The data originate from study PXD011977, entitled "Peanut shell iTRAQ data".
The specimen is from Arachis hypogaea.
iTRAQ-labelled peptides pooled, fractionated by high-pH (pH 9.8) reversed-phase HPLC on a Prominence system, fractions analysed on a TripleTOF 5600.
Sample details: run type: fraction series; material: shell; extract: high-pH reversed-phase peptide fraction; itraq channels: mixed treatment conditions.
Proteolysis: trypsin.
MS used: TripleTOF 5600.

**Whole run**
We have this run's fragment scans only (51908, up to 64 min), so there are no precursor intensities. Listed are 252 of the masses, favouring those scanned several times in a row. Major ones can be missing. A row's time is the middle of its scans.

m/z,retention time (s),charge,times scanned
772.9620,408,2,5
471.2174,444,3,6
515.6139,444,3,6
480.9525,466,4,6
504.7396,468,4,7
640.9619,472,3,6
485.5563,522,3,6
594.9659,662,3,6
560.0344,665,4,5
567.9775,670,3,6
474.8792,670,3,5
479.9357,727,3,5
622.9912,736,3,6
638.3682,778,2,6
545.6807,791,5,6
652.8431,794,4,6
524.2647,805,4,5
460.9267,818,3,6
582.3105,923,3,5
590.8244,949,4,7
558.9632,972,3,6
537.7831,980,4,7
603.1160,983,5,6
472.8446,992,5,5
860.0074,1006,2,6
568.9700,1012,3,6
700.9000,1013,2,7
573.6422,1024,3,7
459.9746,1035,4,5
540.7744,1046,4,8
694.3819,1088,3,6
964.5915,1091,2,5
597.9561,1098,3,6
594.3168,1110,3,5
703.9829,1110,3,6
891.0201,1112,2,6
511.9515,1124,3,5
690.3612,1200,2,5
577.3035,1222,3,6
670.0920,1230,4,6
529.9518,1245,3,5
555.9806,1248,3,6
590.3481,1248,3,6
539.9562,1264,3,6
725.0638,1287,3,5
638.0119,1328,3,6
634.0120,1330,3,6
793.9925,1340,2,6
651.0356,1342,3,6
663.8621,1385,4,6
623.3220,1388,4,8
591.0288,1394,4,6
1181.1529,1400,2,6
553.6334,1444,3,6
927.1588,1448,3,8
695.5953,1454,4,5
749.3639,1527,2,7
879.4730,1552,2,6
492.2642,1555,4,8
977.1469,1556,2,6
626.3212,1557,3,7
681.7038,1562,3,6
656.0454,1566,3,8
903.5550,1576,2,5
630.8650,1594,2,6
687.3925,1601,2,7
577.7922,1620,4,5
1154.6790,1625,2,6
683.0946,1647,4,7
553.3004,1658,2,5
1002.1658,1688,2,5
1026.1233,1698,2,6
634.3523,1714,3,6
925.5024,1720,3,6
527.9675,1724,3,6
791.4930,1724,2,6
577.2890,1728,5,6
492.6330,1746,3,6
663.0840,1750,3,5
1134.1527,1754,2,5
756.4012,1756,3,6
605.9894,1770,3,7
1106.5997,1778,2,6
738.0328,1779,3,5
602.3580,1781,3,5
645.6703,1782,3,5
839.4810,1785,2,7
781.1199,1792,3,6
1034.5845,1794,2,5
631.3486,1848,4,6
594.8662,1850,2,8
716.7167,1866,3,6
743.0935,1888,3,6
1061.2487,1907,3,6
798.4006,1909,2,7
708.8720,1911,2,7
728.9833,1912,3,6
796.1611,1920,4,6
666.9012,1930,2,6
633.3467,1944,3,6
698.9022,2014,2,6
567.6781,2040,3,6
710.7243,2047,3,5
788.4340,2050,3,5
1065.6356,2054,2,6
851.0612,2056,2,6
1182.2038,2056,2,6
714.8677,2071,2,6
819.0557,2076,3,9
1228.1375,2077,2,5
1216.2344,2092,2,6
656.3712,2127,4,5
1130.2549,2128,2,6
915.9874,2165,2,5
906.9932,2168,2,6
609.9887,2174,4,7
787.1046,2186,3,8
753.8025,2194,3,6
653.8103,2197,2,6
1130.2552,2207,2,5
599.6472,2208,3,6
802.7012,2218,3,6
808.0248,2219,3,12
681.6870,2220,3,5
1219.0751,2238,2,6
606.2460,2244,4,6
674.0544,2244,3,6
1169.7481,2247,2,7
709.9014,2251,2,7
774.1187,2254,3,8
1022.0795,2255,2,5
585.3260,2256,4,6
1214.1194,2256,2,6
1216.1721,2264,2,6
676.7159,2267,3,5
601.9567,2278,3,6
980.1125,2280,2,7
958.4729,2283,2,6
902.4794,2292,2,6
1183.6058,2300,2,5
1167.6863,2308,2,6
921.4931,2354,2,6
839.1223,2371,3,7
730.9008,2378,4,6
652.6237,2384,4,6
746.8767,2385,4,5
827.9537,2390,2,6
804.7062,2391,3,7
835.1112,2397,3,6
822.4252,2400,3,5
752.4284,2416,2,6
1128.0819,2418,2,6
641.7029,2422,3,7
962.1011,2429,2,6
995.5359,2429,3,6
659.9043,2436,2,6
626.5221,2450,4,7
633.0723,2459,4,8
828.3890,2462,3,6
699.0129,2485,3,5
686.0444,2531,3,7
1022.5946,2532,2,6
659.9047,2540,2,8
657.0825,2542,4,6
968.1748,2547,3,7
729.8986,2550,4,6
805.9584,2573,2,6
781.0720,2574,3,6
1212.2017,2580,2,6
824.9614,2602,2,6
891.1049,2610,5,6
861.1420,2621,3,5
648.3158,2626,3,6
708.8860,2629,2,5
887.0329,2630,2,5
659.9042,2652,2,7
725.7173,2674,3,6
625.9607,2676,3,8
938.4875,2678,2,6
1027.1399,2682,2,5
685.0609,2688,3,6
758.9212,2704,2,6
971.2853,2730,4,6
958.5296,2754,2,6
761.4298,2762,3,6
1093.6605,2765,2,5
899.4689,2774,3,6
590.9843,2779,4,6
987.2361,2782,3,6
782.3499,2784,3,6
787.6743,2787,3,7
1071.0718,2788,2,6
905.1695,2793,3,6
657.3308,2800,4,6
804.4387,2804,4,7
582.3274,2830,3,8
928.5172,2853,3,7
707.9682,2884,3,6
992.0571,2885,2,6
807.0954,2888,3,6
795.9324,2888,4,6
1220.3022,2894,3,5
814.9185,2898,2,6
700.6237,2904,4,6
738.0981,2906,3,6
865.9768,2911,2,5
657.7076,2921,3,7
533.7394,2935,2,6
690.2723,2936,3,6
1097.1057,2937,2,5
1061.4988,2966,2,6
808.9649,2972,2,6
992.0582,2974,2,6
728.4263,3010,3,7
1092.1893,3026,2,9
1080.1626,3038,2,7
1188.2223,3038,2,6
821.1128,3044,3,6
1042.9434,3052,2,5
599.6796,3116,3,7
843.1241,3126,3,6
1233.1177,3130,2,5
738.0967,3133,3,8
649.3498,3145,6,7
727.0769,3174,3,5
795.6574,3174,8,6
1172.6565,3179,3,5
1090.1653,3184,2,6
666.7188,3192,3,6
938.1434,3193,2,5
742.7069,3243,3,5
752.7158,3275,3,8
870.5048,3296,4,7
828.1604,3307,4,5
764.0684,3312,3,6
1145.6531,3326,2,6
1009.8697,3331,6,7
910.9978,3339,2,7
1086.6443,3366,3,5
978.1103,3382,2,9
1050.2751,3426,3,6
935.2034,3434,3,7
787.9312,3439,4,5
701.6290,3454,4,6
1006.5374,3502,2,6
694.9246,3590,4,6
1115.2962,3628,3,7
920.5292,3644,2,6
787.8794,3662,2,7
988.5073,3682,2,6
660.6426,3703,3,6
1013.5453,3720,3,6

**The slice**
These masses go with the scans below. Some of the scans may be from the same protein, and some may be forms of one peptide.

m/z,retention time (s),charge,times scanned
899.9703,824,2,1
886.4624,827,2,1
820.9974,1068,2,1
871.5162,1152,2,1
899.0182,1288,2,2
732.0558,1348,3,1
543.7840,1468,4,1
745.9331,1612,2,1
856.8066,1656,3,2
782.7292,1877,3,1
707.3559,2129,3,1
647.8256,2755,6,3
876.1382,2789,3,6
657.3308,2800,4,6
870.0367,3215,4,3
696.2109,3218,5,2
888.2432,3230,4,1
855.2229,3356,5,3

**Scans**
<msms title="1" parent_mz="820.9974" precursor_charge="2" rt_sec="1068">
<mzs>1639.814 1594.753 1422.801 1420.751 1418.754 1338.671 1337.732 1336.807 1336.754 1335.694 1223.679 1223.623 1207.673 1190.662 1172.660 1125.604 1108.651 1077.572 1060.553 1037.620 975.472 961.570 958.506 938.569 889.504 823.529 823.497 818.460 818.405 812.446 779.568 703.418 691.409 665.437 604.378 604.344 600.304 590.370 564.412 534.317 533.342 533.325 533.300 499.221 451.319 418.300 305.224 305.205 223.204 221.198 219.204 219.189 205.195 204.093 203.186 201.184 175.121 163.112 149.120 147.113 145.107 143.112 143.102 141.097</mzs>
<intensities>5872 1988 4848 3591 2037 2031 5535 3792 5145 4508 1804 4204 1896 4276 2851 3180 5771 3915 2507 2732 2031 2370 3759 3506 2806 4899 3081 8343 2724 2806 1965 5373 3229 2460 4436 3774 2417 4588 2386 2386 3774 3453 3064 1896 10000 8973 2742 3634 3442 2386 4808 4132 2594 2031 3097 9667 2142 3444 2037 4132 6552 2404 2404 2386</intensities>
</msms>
Candidates, best first:
1) [+304.2054]-IDAVDASTIK[+304.2054] [very high]
Protein: mitochondrial processing peptidase (Ahy_A07g036377, A0A445CG04)
Annotated peaks: 418.300 [b1] | 451.319 [y1] | 533.325 [b2] | 564.412 [y2] | 665.437 [y3] | 703.418 [b4] | 818.460 [b5] | 823.529 [y5] | 889.504 [b6] | 958.506 [b7-H2O] | 1037.620 [y7] | 1077.572 [b8] | 1108.651 [y8] | 1172.660 [b9-H2O] | 1190.662 [b9] | 1223.679 [y9]

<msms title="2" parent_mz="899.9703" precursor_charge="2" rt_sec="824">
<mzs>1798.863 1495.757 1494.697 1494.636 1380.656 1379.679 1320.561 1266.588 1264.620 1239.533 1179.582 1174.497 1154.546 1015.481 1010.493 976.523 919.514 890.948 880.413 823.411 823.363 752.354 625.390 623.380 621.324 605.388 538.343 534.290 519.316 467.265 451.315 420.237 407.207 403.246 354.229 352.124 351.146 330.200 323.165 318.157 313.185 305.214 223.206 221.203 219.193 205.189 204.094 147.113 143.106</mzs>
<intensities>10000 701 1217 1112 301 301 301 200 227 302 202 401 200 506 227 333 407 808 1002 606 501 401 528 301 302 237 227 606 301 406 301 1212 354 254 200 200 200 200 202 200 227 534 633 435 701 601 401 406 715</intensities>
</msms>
Candidates, best first:
1) [+304.2054]-DNSMAGYMSSK[+304.2054] [very high]
Protein: a variant or close relative of Histidine kinase/HSP90-like ATPase domain-containing protein (Ahy_A07g031110, A0A445C2X2)
Annotated peaks: 305.214 [tag ion] | 420.237 [b1] | 451.315 [y1] | 534.290 [b2] | 538.343 [y2] | 621.324 [b3] | 625.390 [y3] | 752.354 [b4] | 880.413 [b6] | 890.948 [p-H2O²⁺] | 976.523 [y6] | 1174.497 [b8] | 1379.679 [y10]

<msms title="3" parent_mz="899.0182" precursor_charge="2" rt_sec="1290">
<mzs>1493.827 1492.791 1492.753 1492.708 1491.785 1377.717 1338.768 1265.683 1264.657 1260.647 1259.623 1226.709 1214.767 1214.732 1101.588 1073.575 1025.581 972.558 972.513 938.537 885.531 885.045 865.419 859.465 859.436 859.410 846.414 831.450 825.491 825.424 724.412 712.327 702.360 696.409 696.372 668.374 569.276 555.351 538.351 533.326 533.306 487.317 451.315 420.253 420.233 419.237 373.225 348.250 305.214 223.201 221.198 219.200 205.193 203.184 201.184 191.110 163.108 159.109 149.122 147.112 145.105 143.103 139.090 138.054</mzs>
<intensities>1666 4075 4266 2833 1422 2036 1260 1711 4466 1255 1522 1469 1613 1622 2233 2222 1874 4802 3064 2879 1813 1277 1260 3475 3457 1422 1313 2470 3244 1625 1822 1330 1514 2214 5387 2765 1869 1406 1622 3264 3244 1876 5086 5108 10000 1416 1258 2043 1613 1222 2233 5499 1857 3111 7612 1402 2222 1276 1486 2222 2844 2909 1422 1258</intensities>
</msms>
Candidates, best first:
1) [+304.2054]-DIYYITGESK[+304.2054] [very high]
Protein: Histidine kinase/HSP90-like ATPase domain-containing protein (Ahy_A07g031110, A0A445C2X2)
Annotated peaks: 420.233 [b1] | 451.315 [y1] | 533.326 [b2] | 538.351 [y2] | 668.374 [a3] | 696.372 [b3] | 724.412 [y4] | 831.450 [a4] | 859.436 [b4] | 938.537 [y6] | 972.513 [b5] | 1073.575 [b6] | 1101.588 [y7] | 1259.623 [b8] | 1264.657 [y8] | 1377.717 [y9]

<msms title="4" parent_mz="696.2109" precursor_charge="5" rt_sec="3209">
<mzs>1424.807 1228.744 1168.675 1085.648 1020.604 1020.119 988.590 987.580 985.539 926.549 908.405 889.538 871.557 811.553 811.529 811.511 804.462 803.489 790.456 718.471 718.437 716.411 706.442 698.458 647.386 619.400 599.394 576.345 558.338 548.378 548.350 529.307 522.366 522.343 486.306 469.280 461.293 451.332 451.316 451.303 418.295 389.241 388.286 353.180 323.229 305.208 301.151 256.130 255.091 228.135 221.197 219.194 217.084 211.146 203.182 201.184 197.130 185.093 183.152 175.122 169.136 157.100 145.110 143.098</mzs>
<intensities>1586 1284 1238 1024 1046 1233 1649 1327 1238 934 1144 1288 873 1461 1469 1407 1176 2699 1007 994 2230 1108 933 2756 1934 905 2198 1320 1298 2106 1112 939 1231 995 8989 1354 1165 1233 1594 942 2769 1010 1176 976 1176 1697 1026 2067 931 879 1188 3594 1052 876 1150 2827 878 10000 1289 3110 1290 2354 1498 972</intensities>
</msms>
Candidates, best first:
1) [+42.0106]-AAAPSPSSVK[+304.2054]PVPLLK[+304.2054]DELDIVIPTIR [high]
Protein: UDP-arabinopyranose mutase (Ahy_A05g024137, A0A445D5H5)
Annotated peaks: 157.100 [a2] | 175.122 [y1] | 185.093 [b2] | 228.135 [a3] | 256.130 [b3] | 353.180 [b4] | 469.280 [y4-NH3] | 486.306 [y4] | 576.345 [y10-NH3²⁺] | 599.394 [y5] | 698.458 [y6] | 706.442 [SSVK[+304.2054] internal] | 811.529 [y7] | 871.557 [PLLK[+304.2054]D internal] | 926.549 [y8] | 1020.119 [y15²⁺] | 1168.675 [y10]

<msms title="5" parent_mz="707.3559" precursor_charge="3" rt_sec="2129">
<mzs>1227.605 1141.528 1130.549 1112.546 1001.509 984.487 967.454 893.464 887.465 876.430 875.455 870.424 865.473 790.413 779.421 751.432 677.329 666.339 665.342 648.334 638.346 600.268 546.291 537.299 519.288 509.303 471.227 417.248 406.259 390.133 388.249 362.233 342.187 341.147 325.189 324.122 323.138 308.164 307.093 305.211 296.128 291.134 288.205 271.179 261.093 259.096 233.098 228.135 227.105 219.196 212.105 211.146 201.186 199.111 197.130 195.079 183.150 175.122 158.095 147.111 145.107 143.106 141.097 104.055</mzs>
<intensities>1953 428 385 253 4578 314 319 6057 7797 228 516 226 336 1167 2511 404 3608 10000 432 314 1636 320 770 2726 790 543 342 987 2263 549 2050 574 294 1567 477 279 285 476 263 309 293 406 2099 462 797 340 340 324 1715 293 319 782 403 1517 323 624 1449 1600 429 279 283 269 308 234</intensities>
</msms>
Candidates, best first:
1) [+304.2054]-TMEINPENPIMEELR [very high]
Protein: Histidine kinase/HSP90-like ATPase domain-containing protein (Ahy_A07g031110, A0A445C2X2)
Annotated peaks: 104.055 [M immonium] | 158.095 [y1-NH3] | 175.122 [y1] | 183.150 [PI-CO internal] | 211.146 [PI internal] | 212.105 [NP internal] | 227.105 [PE internal] | 228.135 [IN internal] | 261.093 [ME internal] | 271.179 [y2-NH3] | 288.205 [y2] | 305.211 [tag ion] | 323.138 [NPE-H2O internal] | 325.189 [INP internal] | 341.147 [NPE internal] | 342.187 [PIM internal] | 390.133 [MEE internal] | 406.259 [b1] | 417.248 [y3] | 471.227 [PIME internal] | 509.303 [a2] | 519.288 [b2-H2O] | 537.299 [b2] | 546.291 [y4] | 600.268 [PIMEE internal] | 638.346 [a3] | 648.334 [b3-H2O] | 666.339 [b3] | 677.329 [y5] | 751.432 [a4] | 779.421 [b4] | 790.413 [y6] | 865.473 [a5] | 870.424 [y7-NH3] | 875.455 [b5-H2O] | 876.430 [b5-NH3] | 887.465 [y7] | 893.464 [b5] | 984.487 [y8-NH3] | 1001.509 [y8] | 1112.546 [y9-H2O] | 1130.549 [y9] | 1227.605 [y10]

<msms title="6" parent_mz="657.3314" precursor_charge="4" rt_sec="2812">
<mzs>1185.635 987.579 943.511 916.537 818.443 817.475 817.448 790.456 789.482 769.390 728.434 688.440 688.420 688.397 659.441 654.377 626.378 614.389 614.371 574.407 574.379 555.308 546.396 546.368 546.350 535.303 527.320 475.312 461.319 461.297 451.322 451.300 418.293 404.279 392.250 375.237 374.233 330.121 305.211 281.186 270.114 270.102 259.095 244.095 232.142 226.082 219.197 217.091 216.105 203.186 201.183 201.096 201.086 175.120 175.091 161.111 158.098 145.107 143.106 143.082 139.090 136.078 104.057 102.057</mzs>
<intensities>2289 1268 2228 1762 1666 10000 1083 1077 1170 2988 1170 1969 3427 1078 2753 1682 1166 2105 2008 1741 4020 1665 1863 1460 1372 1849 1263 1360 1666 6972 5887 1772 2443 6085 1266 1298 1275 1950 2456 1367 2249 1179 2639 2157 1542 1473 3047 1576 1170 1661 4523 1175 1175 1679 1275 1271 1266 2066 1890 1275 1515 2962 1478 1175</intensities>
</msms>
Candidates, best first:
1) [+304.2054]-VGINEVAESMMAFNTNYK[+304.2054] [very high]
Protein: mitochondrial processing peptidase (Ahy_A07g036377, A0A445CG04)
Annotated peaks: 136.078 [Y immonium] | 305.211 [tag ion] | 404.279 [b1] | 451.322 [y1] | 461.297 [b2] | 546.396 [a3] | 574.379 [b3] | 614.389 [y2] | 688.420 [b4] | 728.434 [y3] | 817.475 [b5] | 916.537 [b6] | 943.511 [y5] | 987.579 [b7] | 1185.635 [b9-H2O]

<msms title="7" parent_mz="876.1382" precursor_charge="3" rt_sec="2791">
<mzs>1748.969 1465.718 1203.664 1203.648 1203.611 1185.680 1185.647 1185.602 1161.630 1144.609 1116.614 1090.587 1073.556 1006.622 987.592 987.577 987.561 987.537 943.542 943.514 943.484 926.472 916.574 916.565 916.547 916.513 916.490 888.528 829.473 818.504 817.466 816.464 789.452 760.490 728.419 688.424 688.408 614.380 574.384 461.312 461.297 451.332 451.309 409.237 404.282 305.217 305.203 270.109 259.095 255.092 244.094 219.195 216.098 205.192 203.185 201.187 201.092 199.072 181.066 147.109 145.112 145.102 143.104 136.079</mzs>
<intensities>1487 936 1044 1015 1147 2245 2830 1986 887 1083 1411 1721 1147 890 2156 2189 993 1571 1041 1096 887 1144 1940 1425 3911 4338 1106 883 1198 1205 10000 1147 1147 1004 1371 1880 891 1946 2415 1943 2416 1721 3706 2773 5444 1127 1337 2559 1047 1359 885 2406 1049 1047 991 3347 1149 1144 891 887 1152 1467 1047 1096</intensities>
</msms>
The same neutral mass as scan 6, at another charge and at about the same time. Recurring here: that scan's b3, b4, b5, b6, b7, y2, y3 and y5.
Candidates, best first:
1) [+304.2054]-VGINEVAESMMAFNTNYK[+304.2054] [very high]
Protein: mitochondrial processing peptidase (Ahy_A07g036377, A0A445CG04)
Annotated peaks: 216.098 [NT internal] | 244.094 [NE internal] | 404.282 [b1] | 461.297 [b2] | 574.384 [b3] | 614.380 [y2] | 688.424 [b4] | 728.419 [y3] | 817.466 [b5] | 829.473 [y4] | 916.547 [b6] | 926.472 [y5-NH3] | 943.514 [y5] | 987.577 [b7] | 1073.556 [y6-NH3] | 1090.587 [y6] | 1116.614 [b8] | 1144.609 [y7-NH3] | 1161.630 [y7] | 1185.647 [b9-H2O] | 1203.648 [b9] | 1465.718 [b11]

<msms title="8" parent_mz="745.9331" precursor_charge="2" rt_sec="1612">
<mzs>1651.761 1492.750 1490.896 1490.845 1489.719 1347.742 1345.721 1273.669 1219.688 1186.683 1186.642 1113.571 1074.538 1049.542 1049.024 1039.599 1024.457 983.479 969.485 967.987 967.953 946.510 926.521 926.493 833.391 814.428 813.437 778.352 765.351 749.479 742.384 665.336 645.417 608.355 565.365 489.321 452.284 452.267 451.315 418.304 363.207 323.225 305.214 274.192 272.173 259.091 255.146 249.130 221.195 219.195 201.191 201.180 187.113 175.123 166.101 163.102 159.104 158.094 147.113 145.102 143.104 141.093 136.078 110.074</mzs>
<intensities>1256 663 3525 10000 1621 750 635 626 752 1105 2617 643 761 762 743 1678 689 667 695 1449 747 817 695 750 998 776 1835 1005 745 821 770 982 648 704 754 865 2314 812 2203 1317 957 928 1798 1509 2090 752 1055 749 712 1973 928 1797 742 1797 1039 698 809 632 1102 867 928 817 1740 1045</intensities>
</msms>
Candidates, best first:
1) [+304.2054]-FLIAGVGQEPR [moderate]
Protein: Uncharacterized protein (Ahy_A04g020860, A0A445DJ09), if the peptide is right
Annotated peaks: 158.094 [y1-NH3] | 255.146 [y2-NH3] | 272.173 [y2] | 305.214 [tag ion] | 452.284 [b1] | 565.365 [b2] | 742.384 [y7] | 749.479 [b4] | 813.437 [y8] | 926.493 [y9] | 1039.599 [y10] | 1219.688 [b9]

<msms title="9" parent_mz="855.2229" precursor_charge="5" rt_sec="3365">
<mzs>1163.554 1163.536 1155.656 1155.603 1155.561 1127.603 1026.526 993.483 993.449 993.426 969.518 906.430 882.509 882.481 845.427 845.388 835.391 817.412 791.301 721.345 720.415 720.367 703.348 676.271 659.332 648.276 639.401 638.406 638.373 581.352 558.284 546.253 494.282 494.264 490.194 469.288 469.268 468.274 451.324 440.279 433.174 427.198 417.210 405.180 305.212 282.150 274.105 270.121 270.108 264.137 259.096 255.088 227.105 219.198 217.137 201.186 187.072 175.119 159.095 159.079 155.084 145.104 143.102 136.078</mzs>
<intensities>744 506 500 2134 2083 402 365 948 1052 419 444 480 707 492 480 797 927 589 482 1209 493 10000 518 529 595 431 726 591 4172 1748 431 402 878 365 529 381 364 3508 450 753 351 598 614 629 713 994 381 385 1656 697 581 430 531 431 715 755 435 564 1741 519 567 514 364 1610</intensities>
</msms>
Candidates, best first:
1) [+304.2054]-YLGPFSGEPPSYLTGEFPGDYGWDTAGLSADPETFAR [high]
Protein: Chlorophyll a-b binding protein, chloroplastic (Ahy_A05g021819, A0A445CYP2)
Annotated peaks: 136.078 [Y immonium] | 159.095 [W immonium] | 175.119 [y1] | 187.072 [GE internal] | 270.108 [PGD internal] | 305.212 [tag ion] | 440.279 [a1] | 468.274 [b1] | 490.194 [PGDYG internal] | 494.264 [y4] | 546.253 [PETFA internal] | 581.352 [b2] | 638.373 [b3] | 659.332 [y13-H2O²⁺] | 676.271 [PGDYGW internal] | 703.348 [y6-NH3] | 720.367 [y6] | 835.391 [y7] | 882.509 [b5] | 906.430 [y8] | 969.518 [b6] | 993.449 [y9] | 1127.603 [a8] | 1155.603 [b8] | 1163.554 [y11]

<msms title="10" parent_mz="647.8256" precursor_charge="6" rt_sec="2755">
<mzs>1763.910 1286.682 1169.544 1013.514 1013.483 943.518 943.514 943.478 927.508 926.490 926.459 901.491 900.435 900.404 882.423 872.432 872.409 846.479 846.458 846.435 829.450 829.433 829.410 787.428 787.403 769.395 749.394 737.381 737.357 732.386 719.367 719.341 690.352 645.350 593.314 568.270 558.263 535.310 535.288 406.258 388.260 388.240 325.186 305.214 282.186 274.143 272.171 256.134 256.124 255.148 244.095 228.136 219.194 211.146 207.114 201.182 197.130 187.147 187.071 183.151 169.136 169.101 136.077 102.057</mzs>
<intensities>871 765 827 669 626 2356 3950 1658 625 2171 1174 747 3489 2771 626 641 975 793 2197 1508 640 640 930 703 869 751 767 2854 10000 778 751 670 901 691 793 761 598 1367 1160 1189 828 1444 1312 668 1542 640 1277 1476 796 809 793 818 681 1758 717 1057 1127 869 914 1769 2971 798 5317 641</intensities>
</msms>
Candidates, best first:
1) [+304.2054]-TESDYLSSVVQPLAPVQGGEFSTLEPPSFSRPR [high]
Protein: SHSP domain-containing protein (Ahy_B07g088599, A0A444YEY7)
Annotated peaks: 136.077 [Y immonium] | 187.071 [GE internal] | 211.146 [PL internal] | 228.136 [VQ internal] | 255.148 [y2-NH3] | 272.171 [y2] | 305.214 [tag ion] | 325.186 [VQP internal] | 406.258 [b1] | 535.310 [b2] | 568.270 [PVQGGE internal] | 593.314 [y10²⁺] | 645.350 [y5-NH3] | 719.341 [b4-H2O] | 732.386 [y6-NH3] | 737.357 [b4] | 749.394 [y6] | 829.433 [y7-NH3] | 846.458 [y7] | 872.432 [a5] | 882.423 [y16²⁺] | 900.435 [b5] | 926.490 [y8-NH3] | 943.514 [y8] | 1013.514 [b6] | 1169.544 [b8-H2O] | 1286.682 [y11]

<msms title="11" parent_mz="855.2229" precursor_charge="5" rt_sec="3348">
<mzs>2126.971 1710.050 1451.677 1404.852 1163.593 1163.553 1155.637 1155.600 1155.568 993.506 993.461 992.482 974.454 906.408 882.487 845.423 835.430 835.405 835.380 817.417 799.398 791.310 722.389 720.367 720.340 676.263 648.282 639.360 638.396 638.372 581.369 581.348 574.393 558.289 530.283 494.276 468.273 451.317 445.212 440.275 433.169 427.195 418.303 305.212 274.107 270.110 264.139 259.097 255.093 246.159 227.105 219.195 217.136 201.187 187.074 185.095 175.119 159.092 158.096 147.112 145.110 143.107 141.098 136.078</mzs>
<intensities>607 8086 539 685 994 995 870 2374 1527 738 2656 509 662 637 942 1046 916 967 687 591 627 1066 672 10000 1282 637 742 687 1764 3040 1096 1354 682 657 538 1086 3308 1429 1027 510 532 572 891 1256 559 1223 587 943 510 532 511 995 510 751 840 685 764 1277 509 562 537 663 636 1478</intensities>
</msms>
The same precursor as scan 9 and at about the same time. Shared peaks include that scan's b3, b8, y1, y4, y6, y7, y9 and y11.
Candidates, best first:
1) [+304.2054]-YLGPFSGEPPSYLTGEFPGDYGWDTAGLSADPETFAR [high]
Protein: Chlorophyll a-b binding protein, chloroplastic (Ahy_A05g021819, A0A445CYP2)
Annotated peaks: 136.078 [Y immonium] | 159.092 [W immonium] | 175.119 [y1] | 227.105 [EP internal] | 246.159 [y2] | 270.110 [PGD internal] | 305.212 [tag ion] | 433.169 [PGDY internal] | 440.275 [a1] | 445.212 [y8-NH3²⁺] | 468.273 [b1] | 494.276 [y4] | 558.289 [PPSYL internal] | 581.369 [b2] | 638.372 [b3] | 720.367 [y6] | 835.405 [y7] | 882.487 [b5] | 993.461 [y9] | 1155.600 [b8] | 1163.553 [y11]

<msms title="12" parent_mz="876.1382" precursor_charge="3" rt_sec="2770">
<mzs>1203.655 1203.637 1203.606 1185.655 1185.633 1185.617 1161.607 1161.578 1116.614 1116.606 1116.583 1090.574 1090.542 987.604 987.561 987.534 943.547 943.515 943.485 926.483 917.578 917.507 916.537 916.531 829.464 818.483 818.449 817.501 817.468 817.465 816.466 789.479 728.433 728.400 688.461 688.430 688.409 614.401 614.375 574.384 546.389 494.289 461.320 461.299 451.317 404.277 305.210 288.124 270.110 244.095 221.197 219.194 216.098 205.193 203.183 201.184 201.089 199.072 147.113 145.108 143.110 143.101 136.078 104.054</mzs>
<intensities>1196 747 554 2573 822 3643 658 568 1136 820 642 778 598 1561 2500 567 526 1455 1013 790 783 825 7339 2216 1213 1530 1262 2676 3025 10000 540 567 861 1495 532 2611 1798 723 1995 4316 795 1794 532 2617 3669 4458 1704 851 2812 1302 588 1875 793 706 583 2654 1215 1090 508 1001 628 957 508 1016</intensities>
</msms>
Same precursor as scan 7 and at about the same time. Shared peaks include that scan's b8, b9, y2, y3, y4, y5, y6 and y7.
Candidates, best first:
1) [+304.2054]-VGINEVAESMMAFNTNYK[+304.2054] [very high]
Protein: mitochondrial processing peptidase (Ahy_A07g036377, A0A445CG04)
Annotated peaks: 104.054 [M immonium] | 136.078 [Y immonium] | 216.098 [NT internal] | 305.210 [tag ion] | 404.277 [b1] | 451.317 [y1] | 461.299 [b2] | 546.389 [a3] | 574.384 [b3] | 614.375 [y2] | 688.430 [b4] | 728.433 [y3] | 789.479 [a5] | 817.468 [b5] | 829.464 [y4] | 916.537 [b6] | 926.483 [y5-NH3] | 943.515 [y5] | 987.561 [b7] | 1090.574 [y6] | 1116.614 [b8] | 1161.607 [y7] | 1185.633 [b9-H2O] | 1203.655 [b9]

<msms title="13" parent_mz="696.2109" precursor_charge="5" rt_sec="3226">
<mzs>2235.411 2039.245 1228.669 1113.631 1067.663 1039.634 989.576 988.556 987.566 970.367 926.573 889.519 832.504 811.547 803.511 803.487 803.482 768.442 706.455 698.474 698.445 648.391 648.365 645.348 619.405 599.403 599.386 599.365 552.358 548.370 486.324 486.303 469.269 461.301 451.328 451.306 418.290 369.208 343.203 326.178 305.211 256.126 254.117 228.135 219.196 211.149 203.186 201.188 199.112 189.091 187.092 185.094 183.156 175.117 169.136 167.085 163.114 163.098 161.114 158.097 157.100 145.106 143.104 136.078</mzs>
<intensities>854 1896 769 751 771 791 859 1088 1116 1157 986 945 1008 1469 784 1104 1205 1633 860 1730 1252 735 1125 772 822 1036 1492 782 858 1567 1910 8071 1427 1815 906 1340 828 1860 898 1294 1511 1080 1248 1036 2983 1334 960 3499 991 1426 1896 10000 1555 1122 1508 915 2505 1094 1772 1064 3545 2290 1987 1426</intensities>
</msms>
The same precursor as scan 4 and at about the same time. Shared peaks include that scan's b2, b3, y1, y4, y5, y6 and y7.
Candidates, best first:
1) [+42.0106]-AAAPSPSSVK[+304.2054]PVPLLK[+304.2054]DELDIVIPTIR [high]
Protein: UDP-arabinopyranose mutase (Ahy_A05g024137, A0A445D5H5)
Annotated peaks: 175.117 [y1] | 185.094 [b2] | 228.135 [a3] | 256.126 [b3] | 305.211 [tag ion] | 469.269 [y4-NH3] | 486.303 [y4] | 599.386 [y5] | 619.405 [SVK[+304.2054] internal] | 698.445 [y6] | 768.442 [b13²⁺] | 811.547 [y7] | 889.519 [b20³⁺] | 926.573 [y8] | 1039.634 [y9] | 2039.245 [y15]

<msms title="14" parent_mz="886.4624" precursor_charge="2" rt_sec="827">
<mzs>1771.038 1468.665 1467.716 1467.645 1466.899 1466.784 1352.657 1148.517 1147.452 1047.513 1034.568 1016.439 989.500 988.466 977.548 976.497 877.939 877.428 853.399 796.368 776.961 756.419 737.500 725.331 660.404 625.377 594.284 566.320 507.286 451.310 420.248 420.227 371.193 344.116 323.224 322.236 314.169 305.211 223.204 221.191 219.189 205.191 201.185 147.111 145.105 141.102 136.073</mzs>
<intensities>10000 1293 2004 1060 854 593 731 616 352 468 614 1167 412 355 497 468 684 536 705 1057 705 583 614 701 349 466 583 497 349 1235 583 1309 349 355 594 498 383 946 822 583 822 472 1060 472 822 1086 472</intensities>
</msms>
Candidates, best first:
1) [+304.2054]-DSSMAGYMSSK[+304.2054] [very high]
Protein: Histidine kinase/HSP90-like ATPase domain-containing protein (Ahy_A07g031110, A0A445C2X2)
Annotated peaks: 136.073 [Y immonium] | 305.211 [tag ion] | 451.310 [y1] | 625.377 [y3] | 725.331 [b4] | 756.419 [y4] | 796.368 [b5] | 853.399 [b6] | 877.428 [p-H2O²⁺] | 877.939 [p-NH3²⁺] | 976.497 [y6] | 988.466 [a7] | 1016.439 [b7] | 1352.657 [y10]

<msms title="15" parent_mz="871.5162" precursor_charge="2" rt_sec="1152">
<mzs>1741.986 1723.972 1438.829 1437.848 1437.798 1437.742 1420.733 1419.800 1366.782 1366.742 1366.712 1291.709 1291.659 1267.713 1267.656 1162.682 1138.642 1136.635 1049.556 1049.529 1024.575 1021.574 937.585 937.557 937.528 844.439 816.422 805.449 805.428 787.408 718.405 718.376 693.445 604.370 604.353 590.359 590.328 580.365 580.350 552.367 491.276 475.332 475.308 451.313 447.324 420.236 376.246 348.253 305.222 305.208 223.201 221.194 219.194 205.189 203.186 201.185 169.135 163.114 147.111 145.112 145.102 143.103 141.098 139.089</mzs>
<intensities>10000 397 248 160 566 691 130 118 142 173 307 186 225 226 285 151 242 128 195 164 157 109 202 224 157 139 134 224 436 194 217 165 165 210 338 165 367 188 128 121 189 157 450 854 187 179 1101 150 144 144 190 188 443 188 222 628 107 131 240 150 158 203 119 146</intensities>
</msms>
Candidates, best first:
1) [+304.2054]-AVENSPFLEK[+304.2054] [very high]
Protein: Histidine kinase/HSP90-like ATPase domain-containing protein (Ahy_A07g031110, A0A445C2X2)
Annotated peaks: 305.208 [tag ion] | 348.253 [a1] | 376.246 [b1] | 447.324 [a2] | 451.313 [y1] | 475.308 [b2] | 580.365 [y2] | 604.353 [b3] | 693.445 [y3] | 718.405 [b4] | 787.408 [b5-H2O] | 805.428 [b5] | 937.557 [y5] | 1024.575 [y6] | 1049.556 [b7] | 1138.642 [y7] | 1267.656 [y8] | 1291.659 [b9] | 1366.742 [y9] | 1741.986 [p]

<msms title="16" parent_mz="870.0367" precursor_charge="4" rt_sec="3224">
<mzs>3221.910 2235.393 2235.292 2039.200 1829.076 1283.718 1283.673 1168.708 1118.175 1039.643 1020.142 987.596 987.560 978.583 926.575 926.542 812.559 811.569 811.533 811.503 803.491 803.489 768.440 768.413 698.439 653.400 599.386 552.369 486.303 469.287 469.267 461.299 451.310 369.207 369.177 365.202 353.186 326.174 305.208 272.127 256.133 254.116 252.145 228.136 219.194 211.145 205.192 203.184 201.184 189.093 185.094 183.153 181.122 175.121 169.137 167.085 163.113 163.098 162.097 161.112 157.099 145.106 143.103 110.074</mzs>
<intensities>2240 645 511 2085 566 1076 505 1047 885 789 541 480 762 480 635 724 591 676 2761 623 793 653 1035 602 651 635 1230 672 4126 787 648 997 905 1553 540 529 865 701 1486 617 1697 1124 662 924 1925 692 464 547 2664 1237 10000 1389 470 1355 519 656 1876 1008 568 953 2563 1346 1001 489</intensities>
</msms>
The same neutral mass as scan 4, at another charge and at about the same time. Shared peaks include that scan's b2, b3, b4, y1, y4, y5, y7 and y15²⁺.
Candidates, best first:
1) [+42.0106]-AAAPSPSSVK[+304.2054]PVPLLK[+304.2054]DELDIVIPTIR [very high]
Protein: UDP-arabinopyranose mutase (Ahy_A05g024137, A0A445D5H5)
Annotated peaks: 157.099 [a2] | 175.121 [y1] | 185.094 [b2] | 211.145 [PL internal] | 228.136 [a3] | 254.116 [SPS-H2O internal] | 256.133 [b3] | 272.127 [SPS internal] | 353.186 [b4] | 369.177 [PSPS internal] | 486.303 [y4] | 599.386 [y5] | 768.440 [b13²⁺] | 803.491 [PSSVK[+304.2054] internal] | 811.533 [y7] | 926.575 [y8] | 1020.142 [y15²⁺] | 1039.643 [y9] | 1118.175 [y17²⁺] | 1168.708 [y10] | 1283.718 [y11] | 1829.076 [y13] | 2235.393 [y17] | 3221.910 [y24]

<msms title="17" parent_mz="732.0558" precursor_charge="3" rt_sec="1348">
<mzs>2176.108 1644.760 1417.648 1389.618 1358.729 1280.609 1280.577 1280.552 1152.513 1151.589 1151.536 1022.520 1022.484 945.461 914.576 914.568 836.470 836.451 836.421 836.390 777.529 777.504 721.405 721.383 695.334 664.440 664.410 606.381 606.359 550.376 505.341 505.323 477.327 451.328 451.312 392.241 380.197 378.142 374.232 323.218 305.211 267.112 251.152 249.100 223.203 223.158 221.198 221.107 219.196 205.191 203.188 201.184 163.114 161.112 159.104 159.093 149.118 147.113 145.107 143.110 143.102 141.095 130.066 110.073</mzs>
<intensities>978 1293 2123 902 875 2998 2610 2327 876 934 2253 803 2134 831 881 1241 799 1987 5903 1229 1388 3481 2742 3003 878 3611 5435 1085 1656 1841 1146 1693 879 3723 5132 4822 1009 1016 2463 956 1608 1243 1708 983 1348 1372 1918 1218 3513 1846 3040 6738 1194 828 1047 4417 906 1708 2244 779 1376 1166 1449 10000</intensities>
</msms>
Candidates, best first:
1) [+304.2054]-SLTN[+0.9840]DWEEHLNVK[+304.2054] [very high]
Protein: Histidine kinase/HSP90-like ATPase domain-containing protein (Ahy_A07g031110, A0A445C2X2)
Annotated peaks: 110.073 [H immonium] | 159.093 [W immonium] | 305.211 [tag ion] | 392.241 [b1] | 451.312 [y1] | 477.327 [a2] | 505.323 [b2] | 550.376 [y2] | 606.381 [b3] | 664.440 [y3] | 721.405 [b4] | 777.504 [y4] | 836.421 [b5] | 914.576 [y5] | 1022.520 [b6] | 1151.536 [b7] | 1280.609 [b8] | 1358.729 [y8] | 1417.648 [b9] | 1644.760 [b11]

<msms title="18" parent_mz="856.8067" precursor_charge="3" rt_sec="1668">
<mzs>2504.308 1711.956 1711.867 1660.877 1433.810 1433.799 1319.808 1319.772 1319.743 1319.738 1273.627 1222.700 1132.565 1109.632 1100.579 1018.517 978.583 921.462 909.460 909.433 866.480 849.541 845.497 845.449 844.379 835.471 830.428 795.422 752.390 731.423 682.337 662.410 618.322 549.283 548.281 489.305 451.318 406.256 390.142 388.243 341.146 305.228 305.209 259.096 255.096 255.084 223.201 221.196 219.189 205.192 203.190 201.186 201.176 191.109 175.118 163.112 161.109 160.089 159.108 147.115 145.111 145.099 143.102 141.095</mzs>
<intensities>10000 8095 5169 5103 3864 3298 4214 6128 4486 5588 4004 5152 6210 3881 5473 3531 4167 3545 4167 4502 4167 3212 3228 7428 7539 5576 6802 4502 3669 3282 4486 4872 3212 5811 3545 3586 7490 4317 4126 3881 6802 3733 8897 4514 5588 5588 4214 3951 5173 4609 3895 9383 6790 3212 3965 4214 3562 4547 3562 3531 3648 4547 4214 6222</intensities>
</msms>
Candidates, best first:
1) [+304.2054]-TM[+15.9949]EINPENPIMEELRK[+304.2054] [very high]
Protein: Histidine kinase/HSP90-like ATPase domain-containing protein (Ahy_A07g031110, A0A445C2X2)
Annotated peaks: 406.256 [b1] | 451.318 [y1] | 682.337 [b3] | 731.423 [b4-CH4SO] | 795.422 [b4] | 849.541 [y4] | 909.460 [b5] | 978.583 [y5] | 1109.632 [y6] | 1222.700 [y7] | 1319.772 [y8] | 1433.810 [y9]

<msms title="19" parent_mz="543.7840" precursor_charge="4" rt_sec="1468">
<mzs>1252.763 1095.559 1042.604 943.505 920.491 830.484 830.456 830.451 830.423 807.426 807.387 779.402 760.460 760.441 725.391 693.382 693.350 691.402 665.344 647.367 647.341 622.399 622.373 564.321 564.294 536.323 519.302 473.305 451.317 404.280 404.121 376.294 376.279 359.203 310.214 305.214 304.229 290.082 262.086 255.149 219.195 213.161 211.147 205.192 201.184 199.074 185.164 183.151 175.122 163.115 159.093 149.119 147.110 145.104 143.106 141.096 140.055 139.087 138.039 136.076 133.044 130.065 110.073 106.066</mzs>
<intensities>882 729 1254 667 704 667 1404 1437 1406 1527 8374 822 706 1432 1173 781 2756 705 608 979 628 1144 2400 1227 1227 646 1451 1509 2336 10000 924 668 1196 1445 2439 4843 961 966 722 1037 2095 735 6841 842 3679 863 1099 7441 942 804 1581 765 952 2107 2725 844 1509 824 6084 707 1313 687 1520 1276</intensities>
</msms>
Candidates, best first:
1) [+304.2054]-VDQLHSEINGTEWSPR [high]
Protein: SHSP domain-containing protein (Ahy_B07g088599, A0A444YEY7)
Annotated peaks: 110.073 [H immonium] | 159.093 [W immonium] | 175.122 [y1] | 255.149 [y2-NH3] | 305.214 [tag ion] | 359.203 [y3] | 376.279 [a1] | 404.280 [b1] | 519.302 [b2] | 647.367 [b3] | 760.460 [b4] | 1095.559 [b7-H2O]

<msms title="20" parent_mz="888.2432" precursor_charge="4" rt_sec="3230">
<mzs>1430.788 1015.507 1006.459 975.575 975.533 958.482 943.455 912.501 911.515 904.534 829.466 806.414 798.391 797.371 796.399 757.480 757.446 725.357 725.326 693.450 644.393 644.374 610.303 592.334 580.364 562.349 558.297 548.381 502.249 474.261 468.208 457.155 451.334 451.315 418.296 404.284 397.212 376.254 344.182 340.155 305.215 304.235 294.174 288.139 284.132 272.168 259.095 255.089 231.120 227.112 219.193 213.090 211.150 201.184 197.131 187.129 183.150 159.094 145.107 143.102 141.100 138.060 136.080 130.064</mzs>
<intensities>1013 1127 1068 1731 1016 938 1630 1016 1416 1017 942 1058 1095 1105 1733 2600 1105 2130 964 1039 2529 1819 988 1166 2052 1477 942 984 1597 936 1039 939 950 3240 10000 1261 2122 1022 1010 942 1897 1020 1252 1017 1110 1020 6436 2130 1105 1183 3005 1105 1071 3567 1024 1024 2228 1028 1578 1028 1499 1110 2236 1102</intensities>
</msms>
Candidates, best first:
1) [+304.2054]-IPEIFAVEPIADEETGLELNEENIEK[+304.2054] [high]
Protein: NIF system FeS cluster assembly NifU C-terminal domain-containing protein (Ahy_B04g069255, A0A444ZC39)
Annotated peaks: 305.215 [tag ion] | 418.296 [b1] | 451.315 [y1] | 562.349 [y2-H2O] | 580.364 [y2] | 644.393 [b3] | 693.450 [y3] | 757.480 [b4] | 904.534 [b5] | 975.575 [b6]

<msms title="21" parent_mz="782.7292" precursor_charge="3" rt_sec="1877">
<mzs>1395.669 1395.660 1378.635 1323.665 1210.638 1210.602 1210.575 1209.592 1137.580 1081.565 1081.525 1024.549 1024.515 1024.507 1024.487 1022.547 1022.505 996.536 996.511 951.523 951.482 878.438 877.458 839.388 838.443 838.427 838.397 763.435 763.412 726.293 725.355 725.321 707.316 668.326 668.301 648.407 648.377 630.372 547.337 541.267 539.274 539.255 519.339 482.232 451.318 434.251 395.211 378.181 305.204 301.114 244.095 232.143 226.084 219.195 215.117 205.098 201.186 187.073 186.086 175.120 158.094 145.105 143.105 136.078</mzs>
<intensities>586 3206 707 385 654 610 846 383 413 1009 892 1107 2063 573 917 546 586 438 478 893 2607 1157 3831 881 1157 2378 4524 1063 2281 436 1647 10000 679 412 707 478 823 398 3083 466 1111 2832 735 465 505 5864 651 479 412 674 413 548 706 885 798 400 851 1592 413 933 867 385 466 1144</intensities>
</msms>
Candidates, best first:
1) [+304.2054]-EITDNFGENALIGEGSYGR [very high]
Protein: non-specific serine/threonine protein kinase (Ahy_B06g080774, A0A444YIX7)
Annotated peaks: 136.078 [Y immonium] | 158.094 [y1-NH3] | 175.120 [y1] | 186.086 [NA internal] | 205.098 [FG internal] | 215.117 [y2-NH3] | 232.143 [y2] | 301.114 [GEN internal] | 378.181 [y3-NH3] | 395.211 [y3] | 434.251 [b1] | 482.232 [y4] | 519.339 [a2] | 539.255 [y5] | 547.337 [b2] | 630.372 [b3-H2O] | 648.377 [b3] | 668.301 [y6] | 707.316 [y7-H2O] | 725.321 [y7] | 763.412 [b4] | 838.397 [y8] | 877.458 [b5] | 951.482 [y9] | 1024.515 [b6] | 1081.565 [b7] | 1210.602 [b8] | 1378.635 [b10-NH3] | 1395.669 [b10]

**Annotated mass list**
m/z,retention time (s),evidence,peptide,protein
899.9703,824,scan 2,[+304.2054]-DNSMAGYMSSK[+304.2054],a variant or close relative of Histidine kinase/HSP90-like ATPase domain-containing protein (A0A445C2X2)
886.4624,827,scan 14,[+304.2054]-DSSMAGYMSSK[+304.2054],Histidine kinase/HSP90-like ATPase domain-containing protein (A0A445C2X2)
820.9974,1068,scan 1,[+304.2054]-IDAVDASTIK[+304.2054],mitochondrial processing peptidase (A0A445CG04)
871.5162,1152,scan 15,[+304.2054]-AVENSPFLEK[+304.2054],Histidine kinase/HSP90-like ATPase domain-containing protein (A0A445C2X2)
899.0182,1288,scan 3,[+304.2054]-DIYYITGESK[+304.2054],Histidine kinase/HSP90-like ATPase domain-containing protein (A0A445C2X2)
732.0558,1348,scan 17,[+304.2054]-SLTN[+0.9840]DWEEHLNVK[+304.2054],Histidine kinase/HSP90-like ATPase domain-containing protein (A0A445C2X2)
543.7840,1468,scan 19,[+304.2054]-VDQLHSEINGTEWSPR,SHSP domain-containing protein (A0A444YEY7)
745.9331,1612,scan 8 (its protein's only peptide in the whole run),[+304.2054]-FLIAGVGQEPR (uncertain),"Uncharacterized protein (A0A445DJ09), if the peptide is right (rests on one peptide)"
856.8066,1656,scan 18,[+304.2054]-TM[+15.9949]EINPENPIMEELRK[+304.2054],Histidine kinase/HSP90-like ATPase domain-containing protein (A0A445C2X2)
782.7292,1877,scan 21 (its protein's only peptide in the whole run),[+304.2054]-EITDNFGENALIGEGSYGR,non-specific serine/threonine protein kinase (A0A444YIX7) (rests on one peptide)
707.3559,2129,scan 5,[+304.2054]-TMEINPENPIMEELR,Histidine kinase/HSP90-like ATPase domain-containing protein (A0A445C2X2)
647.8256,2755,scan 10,[+304.2054]-TESDYLSSVVQPLAPVQGGEFSTLEPPSFSRPR,SHSP domain-containing protein (A0A444YEY7)
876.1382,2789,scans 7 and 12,[+304.2054]-VGINEVAESMMAFNTNYK[+304.2054],mitochondrial processing peptidase (A0A445CG04)
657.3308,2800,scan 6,[+304.2054]-VGINEVAESMMAFNTNYK[+304.2054],mitochondrial processing peptidase (A0A445CG04)
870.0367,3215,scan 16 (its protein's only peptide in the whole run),[+42.0106]-AAAPSPSSVK[+304.2054]PVPLLK[+304.2054]DELDIVIPTIR,UDP-arabinopyranose mutase (A0A445D5H5) (rests on one peptide)
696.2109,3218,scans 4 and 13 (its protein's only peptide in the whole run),[+42.0106]-AAAPSPSSVK[+304.2054]PVPLLK[+304.2054]DELDIVIPTIR,UDP-arabinopyranose mutase (A0A445D5H5) (rests on one peptide)
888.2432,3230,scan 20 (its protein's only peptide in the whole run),[+304.2054]-IPEIFAVEPIADEETGLELNEENIEK[+304.2054],NIF system FeS cluster assembly NifU C-terminal domain-containing protein (A0A444ZC39) (rests on one peptide)
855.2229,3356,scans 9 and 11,[+304.2054]-YLGPFSGEPPSYLTGEFPGDYGWDTAGLSADPETFAR,"Chlorophyll a-b binding protein, chloroplastic (A0A445CYP2)"

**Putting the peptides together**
- Scans 1, 6, 7 and 12: 2 peptides of mitochondrial processing peptidase (Ahy_A07g036377, A0A445CG04). These scans cover residues 382-399 and 483-492 of its 530 residues.
- Scans 2, 3, 5, 14, 15, 17 and 18: 7 peptides of Histidine kinase/HSP90-like ATPase domain-containing protein (Ahy_A07g031110, A0A445C2X2) or of its close relatives.
- Scans 10 and 19: 2 peptides of SHSP domain-containing protein (Ahy_B07g088599, A0A444YEY7). These scans cover residues 117-149 and 155-170 of its 268 residues.